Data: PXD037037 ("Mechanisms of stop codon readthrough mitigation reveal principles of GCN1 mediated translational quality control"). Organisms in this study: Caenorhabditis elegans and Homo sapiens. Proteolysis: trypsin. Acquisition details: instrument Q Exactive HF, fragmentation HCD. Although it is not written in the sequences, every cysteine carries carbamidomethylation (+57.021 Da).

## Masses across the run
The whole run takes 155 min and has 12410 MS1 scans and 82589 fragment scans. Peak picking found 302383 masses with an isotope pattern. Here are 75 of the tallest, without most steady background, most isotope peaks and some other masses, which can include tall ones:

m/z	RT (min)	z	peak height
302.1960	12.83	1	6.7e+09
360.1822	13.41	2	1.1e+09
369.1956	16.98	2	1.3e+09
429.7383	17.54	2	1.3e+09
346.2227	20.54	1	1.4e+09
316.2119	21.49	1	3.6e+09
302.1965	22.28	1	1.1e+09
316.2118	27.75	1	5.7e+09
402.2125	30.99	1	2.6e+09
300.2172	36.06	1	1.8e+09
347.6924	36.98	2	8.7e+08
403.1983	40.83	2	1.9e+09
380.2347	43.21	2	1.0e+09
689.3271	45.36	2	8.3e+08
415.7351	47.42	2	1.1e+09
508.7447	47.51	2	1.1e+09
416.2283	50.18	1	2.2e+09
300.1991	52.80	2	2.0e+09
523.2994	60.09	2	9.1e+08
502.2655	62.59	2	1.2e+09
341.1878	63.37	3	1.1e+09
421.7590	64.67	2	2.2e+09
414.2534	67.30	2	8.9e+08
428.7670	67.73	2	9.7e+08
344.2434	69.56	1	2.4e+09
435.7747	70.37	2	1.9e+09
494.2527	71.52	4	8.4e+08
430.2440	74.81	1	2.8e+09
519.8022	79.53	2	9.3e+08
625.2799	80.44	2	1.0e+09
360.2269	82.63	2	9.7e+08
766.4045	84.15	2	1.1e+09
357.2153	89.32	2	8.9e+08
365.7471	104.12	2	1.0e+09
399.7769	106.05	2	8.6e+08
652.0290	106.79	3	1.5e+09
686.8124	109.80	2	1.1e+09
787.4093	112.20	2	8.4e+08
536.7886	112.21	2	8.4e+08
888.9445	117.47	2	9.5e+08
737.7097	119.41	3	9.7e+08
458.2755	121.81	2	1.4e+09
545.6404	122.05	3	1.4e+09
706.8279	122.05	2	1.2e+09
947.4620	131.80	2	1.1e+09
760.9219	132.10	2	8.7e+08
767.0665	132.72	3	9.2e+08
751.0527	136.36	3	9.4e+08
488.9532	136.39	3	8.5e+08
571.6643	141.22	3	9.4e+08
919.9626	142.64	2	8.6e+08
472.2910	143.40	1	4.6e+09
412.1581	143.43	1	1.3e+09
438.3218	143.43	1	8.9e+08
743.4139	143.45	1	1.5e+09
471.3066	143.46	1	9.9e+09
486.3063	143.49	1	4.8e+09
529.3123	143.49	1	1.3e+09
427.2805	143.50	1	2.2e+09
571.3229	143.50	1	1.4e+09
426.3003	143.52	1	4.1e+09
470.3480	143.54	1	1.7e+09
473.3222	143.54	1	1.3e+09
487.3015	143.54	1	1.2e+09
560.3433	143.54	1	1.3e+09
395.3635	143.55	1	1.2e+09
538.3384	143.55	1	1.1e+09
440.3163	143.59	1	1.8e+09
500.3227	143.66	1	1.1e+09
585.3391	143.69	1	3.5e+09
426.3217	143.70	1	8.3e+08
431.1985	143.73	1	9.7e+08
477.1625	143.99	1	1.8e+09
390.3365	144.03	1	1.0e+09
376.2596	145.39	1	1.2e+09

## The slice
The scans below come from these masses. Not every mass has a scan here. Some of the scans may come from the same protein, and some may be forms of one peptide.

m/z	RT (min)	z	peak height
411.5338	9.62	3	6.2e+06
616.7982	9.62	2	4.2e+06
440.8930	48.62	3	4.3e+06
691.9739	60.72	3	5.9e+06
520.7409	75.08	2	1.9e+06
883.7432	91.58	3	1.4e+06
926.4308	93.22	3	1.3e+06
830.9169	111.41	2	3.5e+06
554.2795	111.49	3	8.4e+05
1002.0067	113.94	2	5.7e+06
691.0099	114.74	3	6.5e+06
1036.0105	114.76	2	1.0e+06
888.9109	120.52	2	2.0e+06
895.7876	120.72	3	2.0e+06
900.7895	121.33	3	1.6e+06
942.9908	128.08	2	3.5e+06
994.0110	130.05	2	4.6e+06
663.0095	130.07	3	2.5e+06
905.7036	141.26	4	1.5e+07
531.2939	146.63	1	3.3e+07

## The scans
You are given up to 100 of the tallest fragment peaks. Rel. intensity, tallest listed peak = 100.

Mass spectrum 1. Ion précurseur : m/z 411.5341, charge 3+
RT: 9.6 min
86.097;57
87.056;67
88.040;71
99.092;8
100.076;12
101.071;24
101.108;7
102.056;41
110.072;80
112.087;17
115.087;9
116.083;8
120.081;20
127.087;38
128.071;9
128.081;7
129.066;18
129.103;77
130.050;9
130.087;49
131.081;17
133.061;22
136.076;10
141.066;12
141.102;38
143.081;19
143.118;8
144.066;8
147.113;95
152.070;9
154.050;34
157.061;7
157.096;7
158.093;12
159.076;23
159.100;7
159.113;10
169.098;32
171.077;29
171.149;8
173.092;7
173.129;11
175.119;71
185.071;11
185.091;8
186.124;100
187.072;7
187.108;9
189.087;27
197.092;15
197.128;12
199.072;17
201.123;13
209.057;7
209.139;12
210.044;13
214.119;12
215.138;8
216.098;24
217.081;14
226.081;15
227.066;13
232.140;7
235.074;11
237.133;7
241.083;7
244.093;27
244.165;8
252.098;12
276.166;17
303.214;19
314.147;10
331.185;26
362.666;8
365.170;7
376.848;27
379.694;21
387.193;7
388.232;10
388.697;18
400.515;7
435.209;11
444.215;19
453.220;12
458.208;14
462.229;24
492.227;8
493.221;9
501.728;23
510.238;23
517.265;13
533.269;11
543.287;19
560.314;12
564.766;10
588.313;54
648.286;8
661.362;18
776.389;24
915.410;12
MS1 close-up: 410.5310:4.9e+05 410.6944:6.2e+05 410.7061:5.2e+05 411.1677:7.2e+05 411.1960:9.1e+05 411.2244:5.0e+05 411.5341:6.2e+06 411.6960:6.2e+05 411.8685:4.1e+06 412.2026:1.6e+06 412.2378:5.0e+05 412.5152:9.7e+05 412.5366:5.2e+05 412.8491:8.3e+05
Hits:
#1 NVNEDTQERK	very strong, 99%
From: DNA-directed RNA polymerase II subunit RPB1 (ama-1, P16356)
Identified fragments:
  186.124 a2
  147.113 y1
  129.103 y1-H2O
  88.040 immonium D
  87.056 a1
  130.087 y1-NH3
  102.056 immonium E
  331.185 y5^2+
  776.389 y6
  101.071 immonium Q
  510.238 y8^2+
  501.728 y8-NH3^2+
  379.694 y6-H2O^2+
  444.215 y7-H2O^2+
  543.287 y4-NH3
  303.214 y2
  388.697 y6^2+
  661.362 y5
  112.087 immonium R-NH3
  197.092 b2-NH3
  214.119 b2
  453.220 y7^2+
  560.314 y4
  101.108 immonium K

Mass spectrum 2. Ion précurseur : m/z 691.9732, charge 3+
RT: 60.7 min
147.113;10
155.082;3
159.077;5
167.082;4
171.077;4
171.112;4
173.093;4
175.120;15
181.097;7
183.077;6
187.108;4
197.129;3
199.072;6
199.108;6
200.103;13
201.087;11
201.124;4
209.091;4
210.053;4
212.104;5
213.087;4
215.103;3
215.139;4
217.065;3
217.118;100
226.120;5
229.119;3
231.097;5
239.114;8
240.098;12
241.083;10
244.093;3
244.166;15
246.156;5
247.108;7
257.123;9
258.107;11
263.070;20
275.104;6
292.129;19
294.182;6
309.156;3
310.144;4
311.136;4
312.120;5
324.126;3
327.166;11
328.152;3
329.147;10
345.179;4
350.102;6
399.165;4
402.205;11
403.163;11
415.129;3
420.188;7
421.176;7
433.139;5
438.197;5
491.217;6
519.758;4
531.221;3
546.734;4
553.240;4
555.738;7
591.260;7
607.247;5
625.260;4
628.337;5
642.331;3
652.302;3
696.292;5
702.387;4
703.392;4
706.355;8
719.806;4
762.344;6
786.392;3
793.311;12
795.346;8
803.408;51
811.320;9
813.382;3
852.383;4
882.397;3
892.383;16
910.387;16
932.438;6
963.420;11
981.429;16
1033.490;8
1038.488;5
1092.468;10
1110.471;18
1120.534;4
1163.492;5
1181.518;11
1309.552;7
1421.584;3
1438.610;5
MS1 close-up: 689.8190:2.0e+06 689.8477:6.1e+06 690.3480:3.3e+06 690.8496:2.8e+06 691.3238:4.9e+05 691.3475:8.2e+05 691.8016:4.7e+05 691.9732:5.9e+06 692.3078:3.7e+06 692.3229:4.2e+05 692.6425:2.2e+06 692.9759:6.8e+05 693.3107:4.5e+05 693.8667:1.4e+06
Hits:
#1 EETGAHADVAEAQEYQQPT	very strong, 99%
From: Small ribosomal subunit protein uS2 (rps-0, P46769)
Identified fragments:
  217.118 y2
  1110.471 b11
  892.383 b9-H2O
  981.429 b10
  910.387 b9
  793.311 b8-H2O
  1181.518 b12
  963.420 b10-H2O
  327.166 y3-H2O
  329.147 int. EAQ
  241.083 b2-H2O
  1092.468 b11-H2O
  811.320 b8
  1309.552 b13
  555.738 b11^2+
  420.188 int. YQQ
  591.260 b12^2+
  491.217 b10^2+
  199.108 y2-H2O
  1438.610 b14
  696.292 b7
  1163.492 b12-H2O
  231.097 a2
  607.247 b6-H2O
  719.806 b14^2+
  311.136 int. EAQ-H2O
  546.734 b11-H2O^2+
  625.260 b6
  345.179 y3
  1421.584 b14-NH3
  882.397 a9
  328.152 y3-NH3

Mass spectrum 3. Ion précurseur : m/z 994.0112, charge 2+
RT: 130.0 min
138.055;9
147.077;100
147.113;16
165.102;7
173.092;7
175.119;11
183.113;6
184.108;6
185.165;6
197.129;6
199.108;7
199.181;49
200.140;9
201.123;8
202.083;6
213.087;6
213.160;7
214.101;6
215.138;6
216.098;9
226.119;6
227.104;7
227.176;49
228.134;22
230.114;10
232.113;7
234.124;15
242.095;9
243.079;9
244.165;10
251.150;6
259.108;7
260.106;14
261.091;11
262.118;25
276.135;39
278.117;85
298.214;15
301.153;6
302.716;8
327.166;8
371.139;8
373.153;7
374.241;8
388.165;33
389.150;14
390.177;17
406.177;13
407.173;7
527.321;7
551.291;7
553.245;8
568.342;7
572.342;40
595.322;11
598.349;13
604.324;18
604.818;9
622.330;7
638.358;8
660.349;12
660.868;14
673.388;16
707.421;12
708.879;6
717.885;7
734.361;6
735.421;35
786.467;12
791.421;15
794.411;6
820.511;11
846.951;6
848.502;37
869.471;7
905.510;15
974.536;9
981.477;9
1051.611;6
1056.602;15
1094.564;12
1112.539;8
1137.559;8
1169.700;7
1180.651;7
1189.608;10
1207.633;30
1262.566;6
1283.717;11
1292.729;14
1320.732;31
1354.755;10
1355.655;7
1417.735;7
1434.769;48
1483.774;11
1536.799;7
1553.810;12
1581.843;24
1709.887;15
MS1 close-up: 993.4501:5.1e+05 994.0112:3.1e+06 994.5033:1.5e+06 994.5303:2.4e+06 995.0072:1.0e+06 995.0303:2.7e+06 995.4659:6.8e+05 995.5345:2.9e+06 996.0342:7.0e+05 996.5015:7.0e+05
Hits:
#1 LLATQAHLGSTNLNFQMQ	very strong, 99%
From: Small ribosomal subunit protein uS2 (rps-0, P46769)
Identified fragments:
  147.077 y1
  278.117 y2
  199.181 a2
  227.176 b2
  1434.769 b14
  276.135 int. FQ
  848.502 b8
  735.421 b7
  388.165 y3-H2O
  1320.732 b13
  1207.633 b12
  262.118 int. NF
  1581.843 b15
  228.134 int. NL
  604.324 b12^2+
  390.177 int. NFQ
  1709.887 b16
  791.421 b15^2+
  234.124 int. NF-CO
  298.214 b3
  905.510 b9
  389.150 y3-NH3
  260.106 y2-H2O
  660.868 b13^2+
  1292.729 a13
  406.177 y3
  598.349 b6
  707.421 a7
  595.322 b12-H2O^2+
  261.091 y2-NH3
  230.114 int. TQ
  216.098 int. TN
  974.536 b10-H2O
  200.140 int. NL-CO
  553.245 y4
  717.885 b14^2+
  173.092 int. AT
  407.173 int. FQM
  527.321 b5
  1417.735 b14-NH3
  301.153 int. ATQ
  846.951 b16-NH3^2+
  708.879 b14-H2O^2+
  251.150 int. HL

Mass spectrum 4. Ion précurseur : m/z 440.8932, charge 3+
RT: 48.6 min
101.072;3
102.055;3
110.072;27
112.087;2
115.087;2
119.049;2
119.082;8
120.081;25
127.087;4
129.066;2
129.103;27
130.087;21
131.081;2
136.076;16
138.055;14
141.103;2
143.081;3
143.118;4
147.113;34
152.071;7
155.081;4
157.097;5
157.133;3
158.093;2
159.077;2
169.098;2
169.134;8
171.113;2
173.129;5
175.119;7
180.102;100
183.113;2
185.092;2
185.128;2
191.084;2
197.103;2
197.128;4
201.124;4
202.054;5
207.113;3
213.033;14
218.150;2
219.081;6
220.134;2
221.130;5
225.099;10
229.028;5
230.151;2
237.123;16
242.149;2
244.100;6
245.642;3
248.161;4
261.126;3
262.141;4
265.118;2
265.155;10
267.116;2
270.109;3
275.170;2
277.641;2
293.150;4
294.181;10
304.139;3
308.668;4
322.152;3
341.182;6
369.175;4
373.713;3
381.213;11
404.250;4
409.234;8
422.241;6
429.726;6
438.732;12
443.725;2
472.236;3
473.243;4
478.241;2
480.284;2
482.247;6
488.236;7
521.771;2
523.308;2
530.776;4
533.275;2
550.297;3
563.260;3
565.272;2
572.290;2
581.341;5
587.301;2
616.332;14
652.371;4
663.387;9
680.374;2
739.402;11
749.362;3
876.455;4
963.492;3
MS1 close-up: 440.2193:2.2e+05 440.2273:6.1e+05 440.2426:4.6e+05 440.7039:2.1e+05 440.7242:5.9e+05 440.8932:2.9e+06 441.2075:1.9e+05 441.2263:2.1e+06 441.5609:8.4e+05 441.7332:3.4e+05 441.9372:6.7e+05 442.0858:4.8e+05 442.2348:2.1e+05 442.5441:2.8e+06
Hits:
#1 LM(ox)PSHSATVSFK	very strong, 99%
From: Uncharacterized integrin beta-like protein C05D9.3 (C05D9.3, Q9GYK2)
Identified fragments:
  147.113 y1
  129.103 y1-H2O
  110.072 immonium H
  120.081 immonium F
  130.087 y1-NH3
  438.732 y8^2+
  381.213 y3
  739.402 y7
  294.181 y2
  482.247 y9^2+
  429.726 y8-H2O^2+
  581.341 y5
  652.371 y6
  530.776 y10^2+
  473.243 y9-H2O^2+
  876.455 y8
  197.128 b2-CH4SO
  261.126 b2
  963.492 y9
  304.139 int. PSH-H2O
  322.152 int. PSH
  521.771 y10-H2O^2+
  480.284 y4

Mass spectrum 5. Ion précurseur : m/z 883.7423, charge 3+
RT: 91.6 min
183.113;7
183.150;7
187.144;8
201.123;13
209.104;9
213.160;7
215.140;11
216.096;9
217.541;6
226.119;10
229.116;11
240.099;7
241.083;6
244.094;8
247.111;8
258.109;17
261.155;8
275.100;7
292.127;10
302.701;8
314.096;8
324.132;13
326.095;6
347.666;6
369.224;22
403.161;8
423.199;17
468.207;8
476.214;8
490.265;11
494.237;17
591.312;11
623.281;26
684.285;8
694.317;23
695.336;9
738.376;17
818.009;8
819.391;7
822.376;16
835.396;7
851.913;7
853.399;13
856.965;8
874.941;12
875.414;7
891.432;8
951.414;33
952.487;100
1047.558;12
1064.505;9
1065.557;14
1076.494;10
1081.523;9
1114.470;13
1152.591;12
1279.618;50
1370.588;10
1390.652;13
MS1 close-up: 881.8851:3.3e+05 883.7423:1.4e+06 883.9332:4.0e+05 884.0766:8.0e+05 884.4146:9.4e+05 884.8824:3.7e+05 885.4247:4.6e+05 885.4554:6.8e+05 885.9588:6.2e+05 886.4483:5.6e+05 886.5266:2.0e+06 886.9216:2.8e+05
Hits:
#1 HADVAEAQEYQQPTDIDFTTQGGK	very strong, 99%
From: Small ribosomal subunit protein uS2 (rps-0, P46769)
Identified fragments:
  1279.618 y12
  951.414 b9
  623.281 b6
  694.317 b7
  738.376 y7
  258.109 int. QE
  494.237 b5
  423.199 b4
  822.376 b8
  324.132 b3
  1390.652 y13-NH3
  853.399 y8
  1114.470 b10
  591.312 y6
  490.265 y5
  292.127 int. YQ
  226.119 int. QP
  1370.588 b12
  1064.505 y10-NH3
  695.336 y13-H2O^2+
  209.104 b2
  1081.523 y10
  261.155 y3
  476.214 b9^2+
  240.099 int. QE-H2O
  835.396 y8-H2O
  347.666 b7^2+

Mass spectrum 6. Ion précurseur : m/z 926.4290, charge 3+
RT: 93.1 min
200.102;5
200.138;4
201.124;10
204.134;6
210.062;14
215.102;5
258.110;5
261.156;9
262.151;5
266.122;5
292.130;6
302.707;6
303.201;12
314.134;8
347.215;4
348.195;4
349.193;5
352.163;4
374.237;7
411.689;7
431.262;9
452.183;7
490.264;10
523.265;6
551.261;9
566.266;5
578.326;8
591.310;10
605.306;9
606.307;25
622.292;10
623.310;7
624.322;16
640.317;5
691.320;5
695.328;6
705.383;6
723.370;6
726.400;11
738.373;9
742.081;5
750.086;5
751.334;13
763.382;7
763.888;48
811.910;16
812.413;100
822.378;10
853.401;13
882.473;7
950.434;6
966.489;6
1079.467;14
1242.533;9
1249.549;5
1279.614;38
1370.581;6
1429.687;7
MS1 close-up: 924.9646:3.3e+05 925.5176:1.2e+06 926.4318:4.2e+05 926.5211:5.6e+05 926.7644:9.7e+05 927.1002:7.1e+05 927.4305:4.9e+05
Compared with scan 5, the neutral mass is about 128.06 Da heavier. Recurring here: scan 5's y3, y5, y6, y7, y8 and y12. Moved by the same mass: that scan's b3 to 452.183 (b5 here), b4 to 551.261 (b6 here), b5 to 622.292 (b7 here), b6 to 751.334 (b8 here), b7 to 822.378 (b9 here).
Hits:
#1 GAHADVAEAQEYQQPTDIDFTTQGGK	very strong, 99%
From: Small ribosomal subunit protein uS2 (rps-0, P46769)
Identified fragments:
  1279.614 y12
  1079.467 b11
  751.334 b8
  853.401 y8
  822.378 b9
  622.292 b7
  490.264 y5
  591.310 y6
  261.156 y3
  551.261 b6
  1242.533 b12
  738.373 y7
  314.134 int. PTD
  411.689 b9^2+
  452.183 b5
  950.434 b10
  204.134 y2
  695.328 y13-H2O^2+
  966.489 y9
  1370.581 b13
  266.122 b3
  640.317 y12^2+

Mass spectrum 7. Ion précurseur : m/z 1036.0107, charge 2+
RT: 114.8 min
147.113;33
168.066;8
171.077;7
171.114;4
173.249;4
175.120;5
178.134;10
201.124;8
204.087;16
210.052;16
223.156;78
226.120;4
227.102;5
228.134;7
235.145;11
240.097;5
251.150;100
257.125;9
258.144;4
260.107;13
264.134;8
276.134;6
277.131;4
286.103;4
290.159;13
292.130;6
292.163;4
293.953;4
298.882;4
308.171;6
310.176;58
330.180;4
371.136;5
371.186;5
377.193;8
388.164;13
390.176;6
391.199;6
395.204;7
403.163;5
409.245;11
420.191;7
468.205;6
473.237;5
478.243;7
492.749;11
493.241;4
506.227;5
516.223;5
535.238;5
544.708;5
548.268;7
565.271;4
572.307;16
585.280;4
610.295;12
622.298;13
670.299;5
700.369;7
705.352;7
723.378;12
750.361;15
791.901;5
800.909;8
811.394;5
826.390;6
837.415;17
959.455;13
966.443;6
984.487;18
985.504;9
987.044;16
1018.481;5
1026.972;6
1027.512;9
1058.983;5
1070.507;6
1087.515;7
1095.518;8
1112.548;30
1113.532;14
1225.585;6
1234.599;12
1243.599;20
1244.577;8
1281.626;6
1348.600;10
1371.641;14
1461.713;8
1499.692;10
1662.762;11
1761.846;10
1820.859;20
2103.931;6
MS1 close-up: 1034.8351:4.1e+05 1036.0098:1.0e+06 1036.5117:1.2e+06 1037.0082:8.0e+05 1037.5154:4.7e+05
Hits:
#1 HLGSTNLNFQMQQYVYK	very strong, 99%
From: Small ribosomal subunit protein uS2 (rps-0, P46769)
Identified fragments:
  251.150 b2
  223.156 a2
  310.176 y2
  147.113 y1
  1112.548 b10
  1820.859 y15
  1243.599 b11
  984.487 b9
  837.415 b8
  572.307 y4
  750.361 b13^2+
  1371.641 b12
  622.298 b11^2+
  388.164 int. QMQ
  290.159 b3-H2O
  260.107 int. QM
  959.455 y7
  1234.599 y9
  610.295 b6
  723.378 b7
  1662.762 b14
  409.245 y3
  492.749 b9^2+
  1499.692 b13
  1761.846 b15
  257.125 int. QQ
  1095.518 b10-NH3
  377.193 b4-H2O
  264.134 int. QY-CO
  1461.713 y11
  395.204 b4
  700.369 y5
  1087.515 y8
  478.243 b5-H2O
  548.268 b10-NH3^2+
  228.134 int. NL
  420.191 int. QQY
  1225.585 b11-H2O
  308.171 b3
  391.199 int. QYV
  292.130 int. QY
  1070.507 y8-NH3
  390.176 int. NFQ
  276.134 int. FQ
  516.223 int. QMQQ
  811.394 y6-NH3
  258.144 int. LGS
  292.163 y2-H2O
  171.114 int. LG

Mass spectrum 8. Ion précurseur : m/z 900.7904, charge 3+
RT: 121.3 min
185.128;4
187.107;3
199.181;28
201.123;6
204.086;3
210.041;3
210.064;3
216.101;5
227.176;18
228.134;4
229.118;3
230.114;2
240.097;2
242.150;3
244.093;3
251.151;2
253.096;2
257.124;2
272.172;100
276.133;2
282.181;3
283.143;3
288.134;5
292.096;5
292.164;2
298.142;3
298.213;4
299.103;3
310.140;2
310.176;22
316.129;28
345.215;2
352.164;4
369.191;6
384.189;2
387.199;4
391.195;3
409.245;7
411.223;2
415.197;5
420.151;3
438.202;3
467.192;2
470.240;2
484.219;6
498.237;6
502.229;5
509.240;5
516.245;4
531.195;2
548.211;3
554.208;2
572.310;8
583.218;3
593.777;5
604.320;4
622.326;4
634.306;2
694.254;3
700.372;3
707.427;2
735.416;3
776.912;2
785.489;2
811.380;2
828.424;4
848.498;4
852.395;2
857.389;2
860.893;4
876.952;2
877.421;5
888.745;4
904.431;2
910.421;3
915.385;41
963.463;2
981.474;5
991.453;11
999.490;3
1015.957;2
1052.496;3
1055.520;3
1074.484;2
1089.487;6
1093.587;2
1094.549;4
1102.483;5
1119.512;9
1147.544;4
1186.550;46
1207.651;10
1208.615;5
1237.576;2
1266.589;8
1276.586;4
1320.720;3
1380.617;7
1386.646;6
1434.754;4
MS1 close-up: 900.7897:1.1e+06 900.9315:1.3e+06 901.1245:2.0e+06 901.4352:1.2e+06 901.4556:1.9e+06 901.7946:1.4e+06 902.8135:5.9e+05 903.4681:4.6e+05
Relative to scan 7, this peptide measures about 629.34 Da heavier. Shared peaks include that scan's y2, y3, y4 and y5.
Hits:
#1 LLATQAHLGSTNLNFQM(diox)QQYVYK	strong, 90%
From: Small ribosomal subunit protein uS2 (rps-0, P46769)
Identified fragments:
  199.181 a2
  310.176 y2
  227.176 b2
  991.453 y7
  1207.651 b12
  1119.512 y8
  572.310 y4
  1266.589 y9
  1380.617 y10
  409.245 y3
  1102.483 y8-NH3
  1434.754 b14
  604.320 b12^2+
  298.213 b3
  828.424 y6
  848.498 b8
  1320.720 b13
  583.218 int. M(diox)QQY
  735.416 b7
  420.151 int. QM(diox)Q
  548.211 int. QM(diox)QQ
  391.195 int. QYV
  700.372 y5
  1237.576 y21^2+
  292.164 y2-H2O
  1093.587 b11

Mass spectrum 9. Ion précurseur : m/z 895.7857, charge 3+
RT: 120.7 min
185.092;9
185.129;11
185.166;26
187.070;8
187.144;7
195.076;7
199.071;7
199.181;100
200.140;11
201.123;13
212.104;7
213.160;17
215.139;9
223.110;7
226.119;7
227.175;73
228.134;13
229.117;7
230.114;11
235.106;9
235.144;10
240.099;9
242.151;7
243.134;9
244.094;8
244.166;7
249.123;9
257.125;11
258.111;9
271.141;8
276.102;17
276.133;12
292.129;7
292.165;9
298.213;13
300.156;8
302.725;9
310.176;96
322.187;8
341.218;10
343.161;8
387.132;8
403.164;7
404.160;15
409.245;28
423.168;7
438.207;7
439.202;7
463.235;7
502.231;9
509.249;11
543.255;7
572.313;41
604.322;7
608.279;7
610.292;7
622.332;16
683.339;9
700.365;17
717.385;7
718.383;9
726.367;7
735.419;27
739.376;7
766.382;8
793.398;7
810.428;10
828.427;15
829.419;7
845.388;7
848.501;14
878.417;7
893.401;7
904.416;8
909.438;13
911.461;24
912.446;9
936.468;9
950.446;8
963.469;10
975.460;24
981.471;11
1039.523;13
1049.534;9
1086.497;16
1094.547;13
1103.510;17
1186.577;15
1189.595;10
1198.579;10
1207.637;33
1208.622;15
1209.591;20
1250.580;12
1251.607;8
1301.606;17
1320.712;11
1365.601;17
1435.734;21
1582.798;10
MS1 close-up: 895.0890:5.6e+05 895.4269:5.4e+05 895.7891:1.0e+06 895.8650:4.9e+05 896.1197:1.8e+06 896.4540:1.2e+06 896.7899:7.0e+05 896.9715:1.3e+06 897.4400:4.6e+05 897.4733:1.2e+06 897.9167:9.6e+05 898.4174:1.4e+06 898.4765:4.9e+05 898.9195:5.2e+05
Against scan 8, this peptide measures about 15.01 Da lighter. Recurring here: scan 8's b12, b12^2+, b13, y2, y3, y4, y5 and y6. Shifted by that mass: that scan's y10 to 1365.601.
Hits:
#1 LLATQAHLGSTNLN(deam)FQM(ox)QQYVYK	very strong, 98%
From: Small ribosomal subunit protein uS2 (rps-0, P46769)
Identified fragments:
  199.181 a2
  310.176 y2
  227.175 b2
  572.313 y4
  1207.637 b12
  409.245 y3
  735.419 b7
  911.461 y7-CH4SO
  975.460 y7
  1435.734 b14
  700.365 y5
  276.102 int. QM(ox)
  1365.601 y10
  1103.510 y8
  1086.497 y8-NH3
  828.427 y6
  404.160 int. QM(ox)Q
  848.501 b8
  228.134 int. NL
  201.123 int. LN(deam)-CO
  1039.523 y8-CH4SO
  298.213 b3
  1250.580 y9
  276.133 int. FQ
  230.114 int. TQ
  257.125 int. QQ
  185.129 int. LA
  200.140 int. NL-CO
  1320.712 b13
  1582.798 b15
  292.165 y2-H2O
  718.383 b14^2+
  683.339 y5-NH3
  322.187 int. AHL
  343.161 int. NLN(deam)
  212.104 int. TQ-H2O
  229.117 int. LN(deam)
  423.168 int. FQM(ox)
  604.322 b12^2+
  292.129 int. QY
  438.207 int. TQAH

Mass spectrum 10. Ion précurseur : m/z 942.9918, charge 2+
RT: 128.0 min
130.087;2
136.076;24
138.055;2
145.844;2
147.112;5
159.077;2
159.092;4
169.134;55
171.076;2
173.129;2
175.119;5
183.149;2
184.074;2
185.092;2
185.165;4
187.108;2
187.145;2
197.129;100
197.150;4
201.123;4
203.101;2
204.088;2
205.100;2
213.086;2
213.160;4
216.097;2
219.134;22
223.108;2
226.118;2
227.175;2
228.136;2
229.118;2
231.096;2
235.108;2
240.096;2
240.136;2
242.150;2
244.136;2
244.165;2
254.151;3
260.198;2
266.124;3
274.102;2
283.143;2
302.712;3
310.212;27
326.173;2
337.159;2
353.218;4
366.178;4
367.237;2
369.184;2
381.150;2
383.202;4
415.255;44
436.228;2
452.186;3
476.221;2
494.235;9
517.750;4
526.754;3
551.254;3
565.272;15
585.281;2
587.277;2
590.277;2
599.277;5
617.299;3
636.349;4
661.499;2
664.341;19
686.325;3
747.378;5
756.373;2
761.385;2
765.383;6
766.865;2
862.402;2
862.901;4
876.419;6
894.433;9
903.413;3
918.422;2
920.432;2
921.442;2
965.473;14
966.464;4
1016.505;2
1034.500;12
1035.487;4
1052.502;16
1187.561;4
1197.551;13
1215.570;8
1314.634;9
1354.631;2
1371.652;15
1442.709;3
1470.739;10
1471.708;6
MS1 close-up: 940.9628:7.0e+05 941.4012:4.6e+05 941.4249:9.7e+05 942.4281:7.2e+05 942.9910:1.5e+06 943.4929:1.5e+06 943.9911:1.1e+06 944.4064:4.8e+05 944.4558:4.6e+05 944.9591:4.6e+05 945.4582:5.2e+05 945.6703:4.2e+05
Hits:
#1 IDHQAVTEASYVGVPVIS	very strong, 99%
From: Small ribosomal subunit protein uS2 (rps-0, P46769)
Identified fragments:
  197.129 int. VP
  169.134 int. VP-CO
  415.255 y4
  310.212 int. PVI
  136.076 immonium Y
  219.134 y2
  664.341 b6
  1052.502 b10
  1371.652 b13
  565.272 b5
  965.473 b9
  1197.551 b11-H2O
  1034.500 b10-H2O
  1470.739 b14
  494.235 b4
  894.433 b8
  1314.634 b12
  1215.570 b11
  876.419 b8-H2O
  765.383 b7
  599.277 b11-H2O^2+
  747.378 b7-H2O
  366.178 b3
  201.123 a2
  213.160 int. VI
  1187.561 a11
  353.218 int. VGVP
  185.165 int. VI-CO
  636.349 a6
  517.750 b10-H2O^2+
  1035.487 b10-NH3
  686.325 b13^2+
  266.124 int. HQ
  254.151 int. GVP
  452.186 int. DHQA
  526.754 b10^2+
  159.077 int. AS
  1354.631 b13-NH3
  213.086 int. TE-H2O
  229.118 b2
  231.096 int. TE
  436.228 int. HQAV
  381.150 int. DHQ
  203.101 int. TE-CO
  337.159 int. HQA
  476.221 b4-H2O

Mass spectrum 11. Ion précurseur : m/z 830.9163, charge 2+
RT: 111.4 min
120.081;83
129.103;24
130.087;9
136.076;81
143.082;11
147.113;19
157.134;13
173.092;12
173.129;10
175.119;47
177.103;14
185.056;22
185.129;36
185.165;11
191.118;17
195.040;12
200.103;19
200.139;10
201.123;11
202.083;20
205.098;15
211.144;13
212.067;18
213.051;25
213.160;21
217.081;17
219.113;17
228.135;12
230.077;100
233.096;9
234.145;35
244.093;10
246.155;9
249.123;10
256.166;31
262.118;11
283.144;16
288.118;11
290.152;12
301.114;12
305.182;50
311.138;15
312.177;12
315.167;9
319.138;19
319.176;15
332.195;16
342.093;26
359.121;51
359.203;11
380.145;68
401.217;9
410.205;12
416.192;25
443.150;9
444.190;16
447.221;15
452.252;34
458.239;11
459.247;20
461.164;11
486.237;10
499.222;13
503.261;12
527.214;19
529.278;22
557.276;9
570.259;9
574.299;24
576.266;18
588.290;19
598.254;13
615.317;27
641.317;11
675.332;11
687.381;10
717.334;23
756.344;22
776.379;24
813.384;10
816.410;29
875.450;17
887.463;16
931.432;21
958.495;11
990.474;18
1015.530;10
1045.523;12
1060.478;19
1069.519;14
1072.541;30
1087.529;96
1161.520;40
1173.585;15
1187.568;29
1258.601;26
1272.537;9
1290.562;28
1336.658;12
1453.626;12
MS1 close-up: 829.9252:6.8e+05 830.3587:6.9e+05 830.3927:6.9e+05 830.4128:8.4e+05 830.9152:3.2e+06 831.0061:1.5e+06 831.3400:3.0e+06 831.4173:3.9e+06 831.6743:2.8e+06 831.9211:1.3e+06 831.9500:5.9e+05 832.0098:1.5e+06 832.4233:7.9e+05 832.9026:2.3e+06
Hits:
#1 LAAFADGGAAELAQEAR	strong, 90%
From: FMRF-Like Peptide (flp-33, Q86G91)
Identified fragments:
  1087.529 b12
  120.081 immonium F
  175.119 y1
  185.129 b2
  256.166 b3
  1072.541 y11
  1187.568 y12
  816.410 y7
  1258.601 y13
  574.299 y5
  200.103 int. GAA
  887.463 y8
  1069.519 b12-H2O
  157.134 a2
  301.114 int. ADGG
  503.261 y4
  290.152 int. AAF
  958.495 y9
  244.093 int. ADG
  486.237 y4-NH3
  687.381 y6
  1015.530 y10
  246.155 y2
  557.276 y5-NH3
Apparently also in the isolation window: DNEFMTADNYETEDVEEFHR (3+), giving b2 230.077, y2 312.177, b3 359.121, y3 459.247, y4 588.290, y5 717.334, y7 931.432, y8 1060.478, y9 1161.520, y10 1290.562, y11 1453.626

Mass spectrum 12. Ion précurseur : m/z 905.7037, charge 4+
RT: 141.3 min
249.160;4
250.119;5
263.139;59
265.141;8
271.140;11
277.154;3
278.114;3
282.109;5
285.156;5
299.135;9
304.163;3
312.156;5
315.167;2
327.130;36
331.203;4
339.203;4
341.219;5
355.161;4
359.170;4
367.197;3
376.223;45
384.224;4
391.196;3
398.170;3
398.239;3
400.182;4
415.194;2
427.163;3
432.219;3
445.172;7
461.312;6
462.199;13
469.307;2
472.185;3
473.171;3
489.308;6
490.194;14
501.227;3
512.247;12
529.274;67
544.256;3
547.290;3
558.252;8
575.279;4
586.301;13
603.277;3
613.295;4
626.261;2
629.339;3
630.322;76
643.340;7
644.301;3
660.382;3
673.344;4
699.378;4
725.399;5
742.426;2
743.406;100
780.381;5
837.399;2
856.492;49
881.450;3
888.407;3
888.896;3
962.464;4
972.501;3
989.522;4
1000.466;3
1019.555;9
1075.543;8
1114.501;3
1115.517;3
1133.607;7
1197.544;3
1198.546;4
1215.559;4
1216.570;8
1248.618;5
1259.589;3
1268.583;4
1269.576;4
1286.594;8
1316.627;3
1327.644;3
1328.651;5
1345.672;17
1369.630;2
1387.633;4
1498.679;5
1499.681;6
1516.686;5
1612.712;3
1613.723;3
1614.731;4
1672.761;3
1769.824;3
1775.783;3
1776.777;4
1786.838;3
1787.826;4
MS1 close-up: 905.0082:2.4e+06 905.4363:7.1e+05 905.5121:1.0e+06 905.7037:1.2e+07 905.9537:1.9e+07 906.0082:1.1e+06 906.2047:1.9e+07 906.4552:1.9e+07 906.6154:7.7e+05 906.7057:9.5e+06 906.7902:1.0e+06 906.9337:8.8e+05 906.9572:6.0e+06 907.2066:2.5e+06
Hits: no peptide assigned

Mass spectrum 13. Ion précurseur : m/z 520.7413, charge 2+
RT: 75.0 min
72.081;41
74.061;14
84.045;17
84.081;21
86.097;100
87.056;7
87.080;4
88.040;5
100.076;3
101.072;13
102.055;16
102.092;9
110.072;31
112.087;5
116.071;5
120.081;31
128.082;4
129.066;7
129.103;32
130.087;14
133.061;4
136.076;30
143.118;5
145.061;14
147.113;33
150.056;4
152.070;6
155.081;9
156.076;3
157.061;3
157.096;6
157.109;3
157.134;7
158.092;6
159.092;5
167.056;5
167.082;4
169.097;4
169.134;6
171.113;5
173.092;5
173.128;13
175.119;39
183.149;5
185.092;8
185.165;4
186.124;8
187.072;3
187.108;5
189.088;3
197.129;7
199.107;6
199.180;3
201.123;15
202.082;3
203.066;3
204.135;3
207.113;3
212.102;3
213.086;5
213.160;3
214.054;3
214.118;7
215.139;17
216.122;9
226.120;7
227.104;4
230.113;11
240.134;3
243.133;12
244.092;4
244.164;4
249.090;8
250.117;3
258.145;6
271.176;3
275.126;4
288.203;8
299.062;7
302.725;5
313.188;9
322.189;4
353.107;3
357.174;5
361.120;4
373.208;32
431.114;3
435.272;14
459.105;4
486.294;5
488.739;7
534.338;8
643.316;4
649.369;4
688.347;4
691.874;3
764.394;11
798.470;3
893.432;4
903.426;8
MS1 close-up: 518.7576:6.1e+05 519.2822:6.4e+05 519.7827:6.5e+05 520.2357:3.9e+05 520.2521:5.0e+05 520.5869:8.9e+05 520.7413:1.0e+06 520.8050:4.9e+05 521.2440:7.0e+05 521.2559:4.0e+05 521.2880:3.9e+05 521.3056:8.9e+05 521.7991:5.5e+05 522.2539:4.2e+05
Hits:
#1 M(ox)EDDVFLR	very strong, 99%
From: DNA-directed RNA polymerase II subunit RPB1 (ama-1, P16356)
Identified fragments:
  86.097 immonium L/I
  72.081 immonium V
  175.119 y1
  120.081 immonium F
  84.045 immonium E-H2O
  102.055 immonium E
  435.272 y3
  764.394 y6
  534.338 y4
  288.203 y2
  249.090 a2
  488.739 precursor-CH4SO^2+
  158.092 y1-NH3
  88.040 immonium D
  112.087 immonium R-NH3
  213.086 b2-CH4SO
  893.432 y7
  649.369 y5
  271.176 y2-NH3
  157.109 y1-H2O

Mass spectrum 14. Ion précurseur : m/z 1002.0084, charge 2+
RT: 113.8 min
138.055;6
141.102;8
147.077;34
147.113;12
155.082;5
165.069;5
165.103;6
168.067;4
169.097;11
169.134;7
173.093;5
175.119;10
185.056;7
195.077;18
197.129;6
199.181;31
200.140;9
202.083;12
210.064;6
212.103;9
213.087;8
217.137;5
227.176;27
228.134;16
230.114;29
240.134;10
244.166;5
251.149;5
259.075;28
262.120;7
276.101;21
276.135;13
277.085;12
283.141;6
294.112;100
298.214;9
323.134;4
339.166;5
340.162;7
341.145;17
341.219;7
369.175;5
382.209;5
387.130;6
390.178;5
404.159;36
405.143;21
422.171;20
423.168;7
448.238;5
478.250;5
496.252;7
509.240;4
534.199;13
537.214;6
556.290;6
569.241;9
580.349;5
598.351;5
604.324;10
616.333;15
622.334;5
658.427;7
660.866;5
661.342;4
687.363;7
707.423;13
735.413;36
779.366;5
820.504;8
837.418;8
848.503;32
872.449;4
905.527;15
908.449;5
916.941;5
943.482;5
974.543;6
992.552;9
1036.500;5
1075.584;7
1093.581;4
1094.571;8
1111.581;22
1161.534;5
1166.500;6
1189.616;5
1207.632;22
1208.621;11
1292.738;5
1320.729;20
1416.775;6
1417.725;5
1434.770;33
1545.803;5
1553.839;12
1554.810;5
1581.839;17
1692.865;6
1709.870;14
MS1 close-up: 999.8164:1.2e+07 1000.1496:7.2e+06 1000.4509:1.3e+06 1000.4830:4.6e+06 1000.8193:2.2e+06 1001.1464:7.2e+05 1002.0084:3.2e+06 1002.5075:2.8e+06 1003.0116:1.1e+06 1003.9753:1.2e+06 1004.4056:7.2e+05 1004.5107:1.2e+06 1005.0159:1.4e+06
Against scan 3, the neutral mass is about 15.99 Da heavier. Shared peaks include scan 3's b9, b12, b12^2+, b13, b13^2+, b14, b15 and y1. Shifted by that mass: that scan's y2 to 294.112, y3 to 422.171, y4 to 569.241.
Hits:
#1 LLATQAHLGSTNLNFQM(ox)Q	very strong, 99%
From: Small ribosomal subunit protein uS2 (rps-0, P46769)
Identified fragments:
  294.112 y2
  404.159 y3-H2O
  735.413 b7
  147.077 y1
  1434.770 b14
  848.503 b8
  199.181 a2
  230.114 y2-CH4SO
  227.176 b2
  1207.632 b12
  276.101 y2-H2O
  405.143 y3-NH3
  1320.729 b13
  422.171 y3
  1581.839 b15
  228.134 int. NL
  905.527 b9
  276.135 int. FQ
  707.423 a7
  1553.839 a15
  277.085 y2-NH3
  604.324 b12^2+
  569.241 y4
  298.214 b3
  200.140 int. NL-CO
  992.552 b10
  820.504 a8
  423.168 int. FQM(ox)
  1075.584 b11-H2O
  262.120 int. NF
  537.214 int. NFQM(ox)
  1416.775 b14-H2O
  1692.865 b16-NH3
  974.543 b10-H2O
  173.093 int. AT
  1189.616 b12-H2O
  390.178 int. NFQ
  660.866 b13^2+
  580.349 b6-H2O
  598.351 b6
  1292.738 a13
  155.082 int. AT-H2O
  251.149 int. HL
  1417.725 b14-NH3

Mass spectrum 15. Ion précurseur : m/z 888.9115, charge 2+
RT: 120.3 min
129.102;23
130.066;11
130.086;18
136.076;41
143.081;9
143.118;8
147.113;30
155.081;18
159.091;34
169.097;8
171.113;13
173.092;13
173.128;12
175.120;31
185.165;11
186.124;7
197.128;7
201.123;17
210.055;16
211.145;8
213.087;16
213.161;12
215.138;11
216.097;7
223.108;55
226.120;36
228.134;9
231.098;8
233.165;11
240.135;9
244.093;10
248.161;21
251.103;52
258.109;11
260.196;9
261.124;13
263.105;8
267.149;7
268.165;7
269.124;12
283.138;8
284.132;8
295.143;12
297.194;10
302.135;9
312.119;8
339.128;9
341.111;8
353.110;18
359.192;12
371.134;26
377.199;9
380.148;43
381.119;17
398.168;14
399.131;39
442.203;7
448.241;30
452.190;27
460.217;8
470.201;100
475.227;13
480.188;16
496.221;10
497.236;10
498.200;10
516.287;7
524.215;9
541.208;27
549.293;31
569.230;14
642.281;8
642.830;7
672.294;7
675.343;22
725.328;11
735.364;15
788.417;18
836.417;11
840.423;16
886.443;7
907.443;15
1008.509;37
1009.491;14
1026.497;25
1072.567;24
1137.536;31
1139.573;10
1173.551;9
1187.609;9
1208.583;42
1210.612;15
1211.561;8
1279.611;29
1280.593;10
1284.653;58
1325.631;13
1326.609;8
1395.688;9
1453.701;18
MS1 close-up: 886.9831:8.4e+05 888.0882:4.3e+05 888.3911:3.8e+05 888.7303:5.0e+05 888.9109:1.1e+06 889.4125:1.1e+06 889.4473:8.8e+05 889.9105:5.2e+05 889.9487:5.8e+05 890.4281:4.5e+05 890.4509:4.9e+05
Hits:
#1 VD(-h2o)DWAAETATWTAETK	weak, 45%
#2 VDD(-h2o)WAAETATWTAETK	weak, 45%
The fragments leave the site open.
From: Small ribosomal subunit protein uS2 (rps-0, P46769)
Identified fragments (top candidate):
  470.201 a4
  1208.583 y11
  399.131 int. D(-h2o)DW
  1008.509 y9
  159.091 immonium W
  549.293 y5
  1137.536 y10
  448.241 y4
  147.113 y1
  1279.611 y12
  129.102 y1-H2O
  248.161 y2
  130.086 y1-NH3
  480.188 b4-H2O
  907.443 y8
  735.364 y6
  569.230 b5
  359.192 y3-H2O
  836.417 y7
  498.200 b4
  302.135 int. AET
  377.199 y3
  169.097 a2
  312.119 b3
  460.217 int. TATW

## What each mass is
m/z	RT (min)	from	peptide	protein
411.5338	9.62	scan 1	NVNEDTQERK	ama-1
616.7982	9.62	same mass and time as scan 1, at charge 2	NVNEDTQERK	ama-1
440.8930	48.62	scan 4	LM(ox)PSHSATVSFK	C05D9.3
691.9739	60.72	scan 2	EETGAHADVAEAQEYQQPT	rps-0
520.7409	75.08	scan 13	M(ox)EDDVFLR	ama-1
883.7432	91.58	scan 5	HADVAEAQEYQQPTDIDFTTQGGK	rps-0
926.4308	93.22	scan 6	GAHADVAEAQEYQQPTDIDFTTQGGK	rps-0
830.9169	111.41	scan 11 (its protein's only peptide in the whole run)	LAAFADGGAAELAQEAR	flp-33 (rests on one peptide)
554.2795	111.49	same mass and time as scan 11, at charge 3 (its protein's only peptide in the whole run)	LAAFADGGAAELAQEAR	flp-33 (rests on one peptide)
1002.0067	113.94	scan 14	LLATQAHLGSTNLNFQM(ox)Q	rps-0
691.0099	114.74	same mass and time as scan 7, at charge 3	HLGSTNLNFQMQQYVYK	rps-0
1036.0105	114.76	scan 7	HLGSTNLNFQMQQYVYK	rps-0
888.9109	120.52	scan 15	VD(-h2o)DWAAETATWTAETK (site uncertain)	rps-0
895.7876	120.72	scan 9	LLATQAHLGSTNLN(deam)FQM(ox)QQYVYK	rps-0
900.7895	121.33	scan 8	LLATQAHLGSTNLNFQM(diox)QQYVYK	rps-0
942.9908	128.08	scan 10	IDHQAVTEASYVGVPVIS	rps-0
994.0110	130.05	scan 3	LLATQAHLGSTNLNFQMQ	rps-0
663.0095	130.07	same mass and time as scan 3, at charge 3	LLATQAHLGSTNLNFQMQ	rps-0
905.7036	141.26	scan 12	not assigned	-
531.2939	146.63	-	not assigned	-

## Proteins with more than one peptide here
- Scans 1 and 13: 2 peptides of DNA-directed RNA polymerase II subunit RPB1 (ama-1, P16356). These scans cover residues 198-207 and 1271-1278 of its 1856 residues.
- Scans 2, 3, 5, 6, 7, 8, 9, 10, 14 and 15: 8 peptides of Small ribosomal subunit protein uS2 (rps-0, P46769). These scans cover residues 18-40, 129-146 and 218-262 of its 276 residues.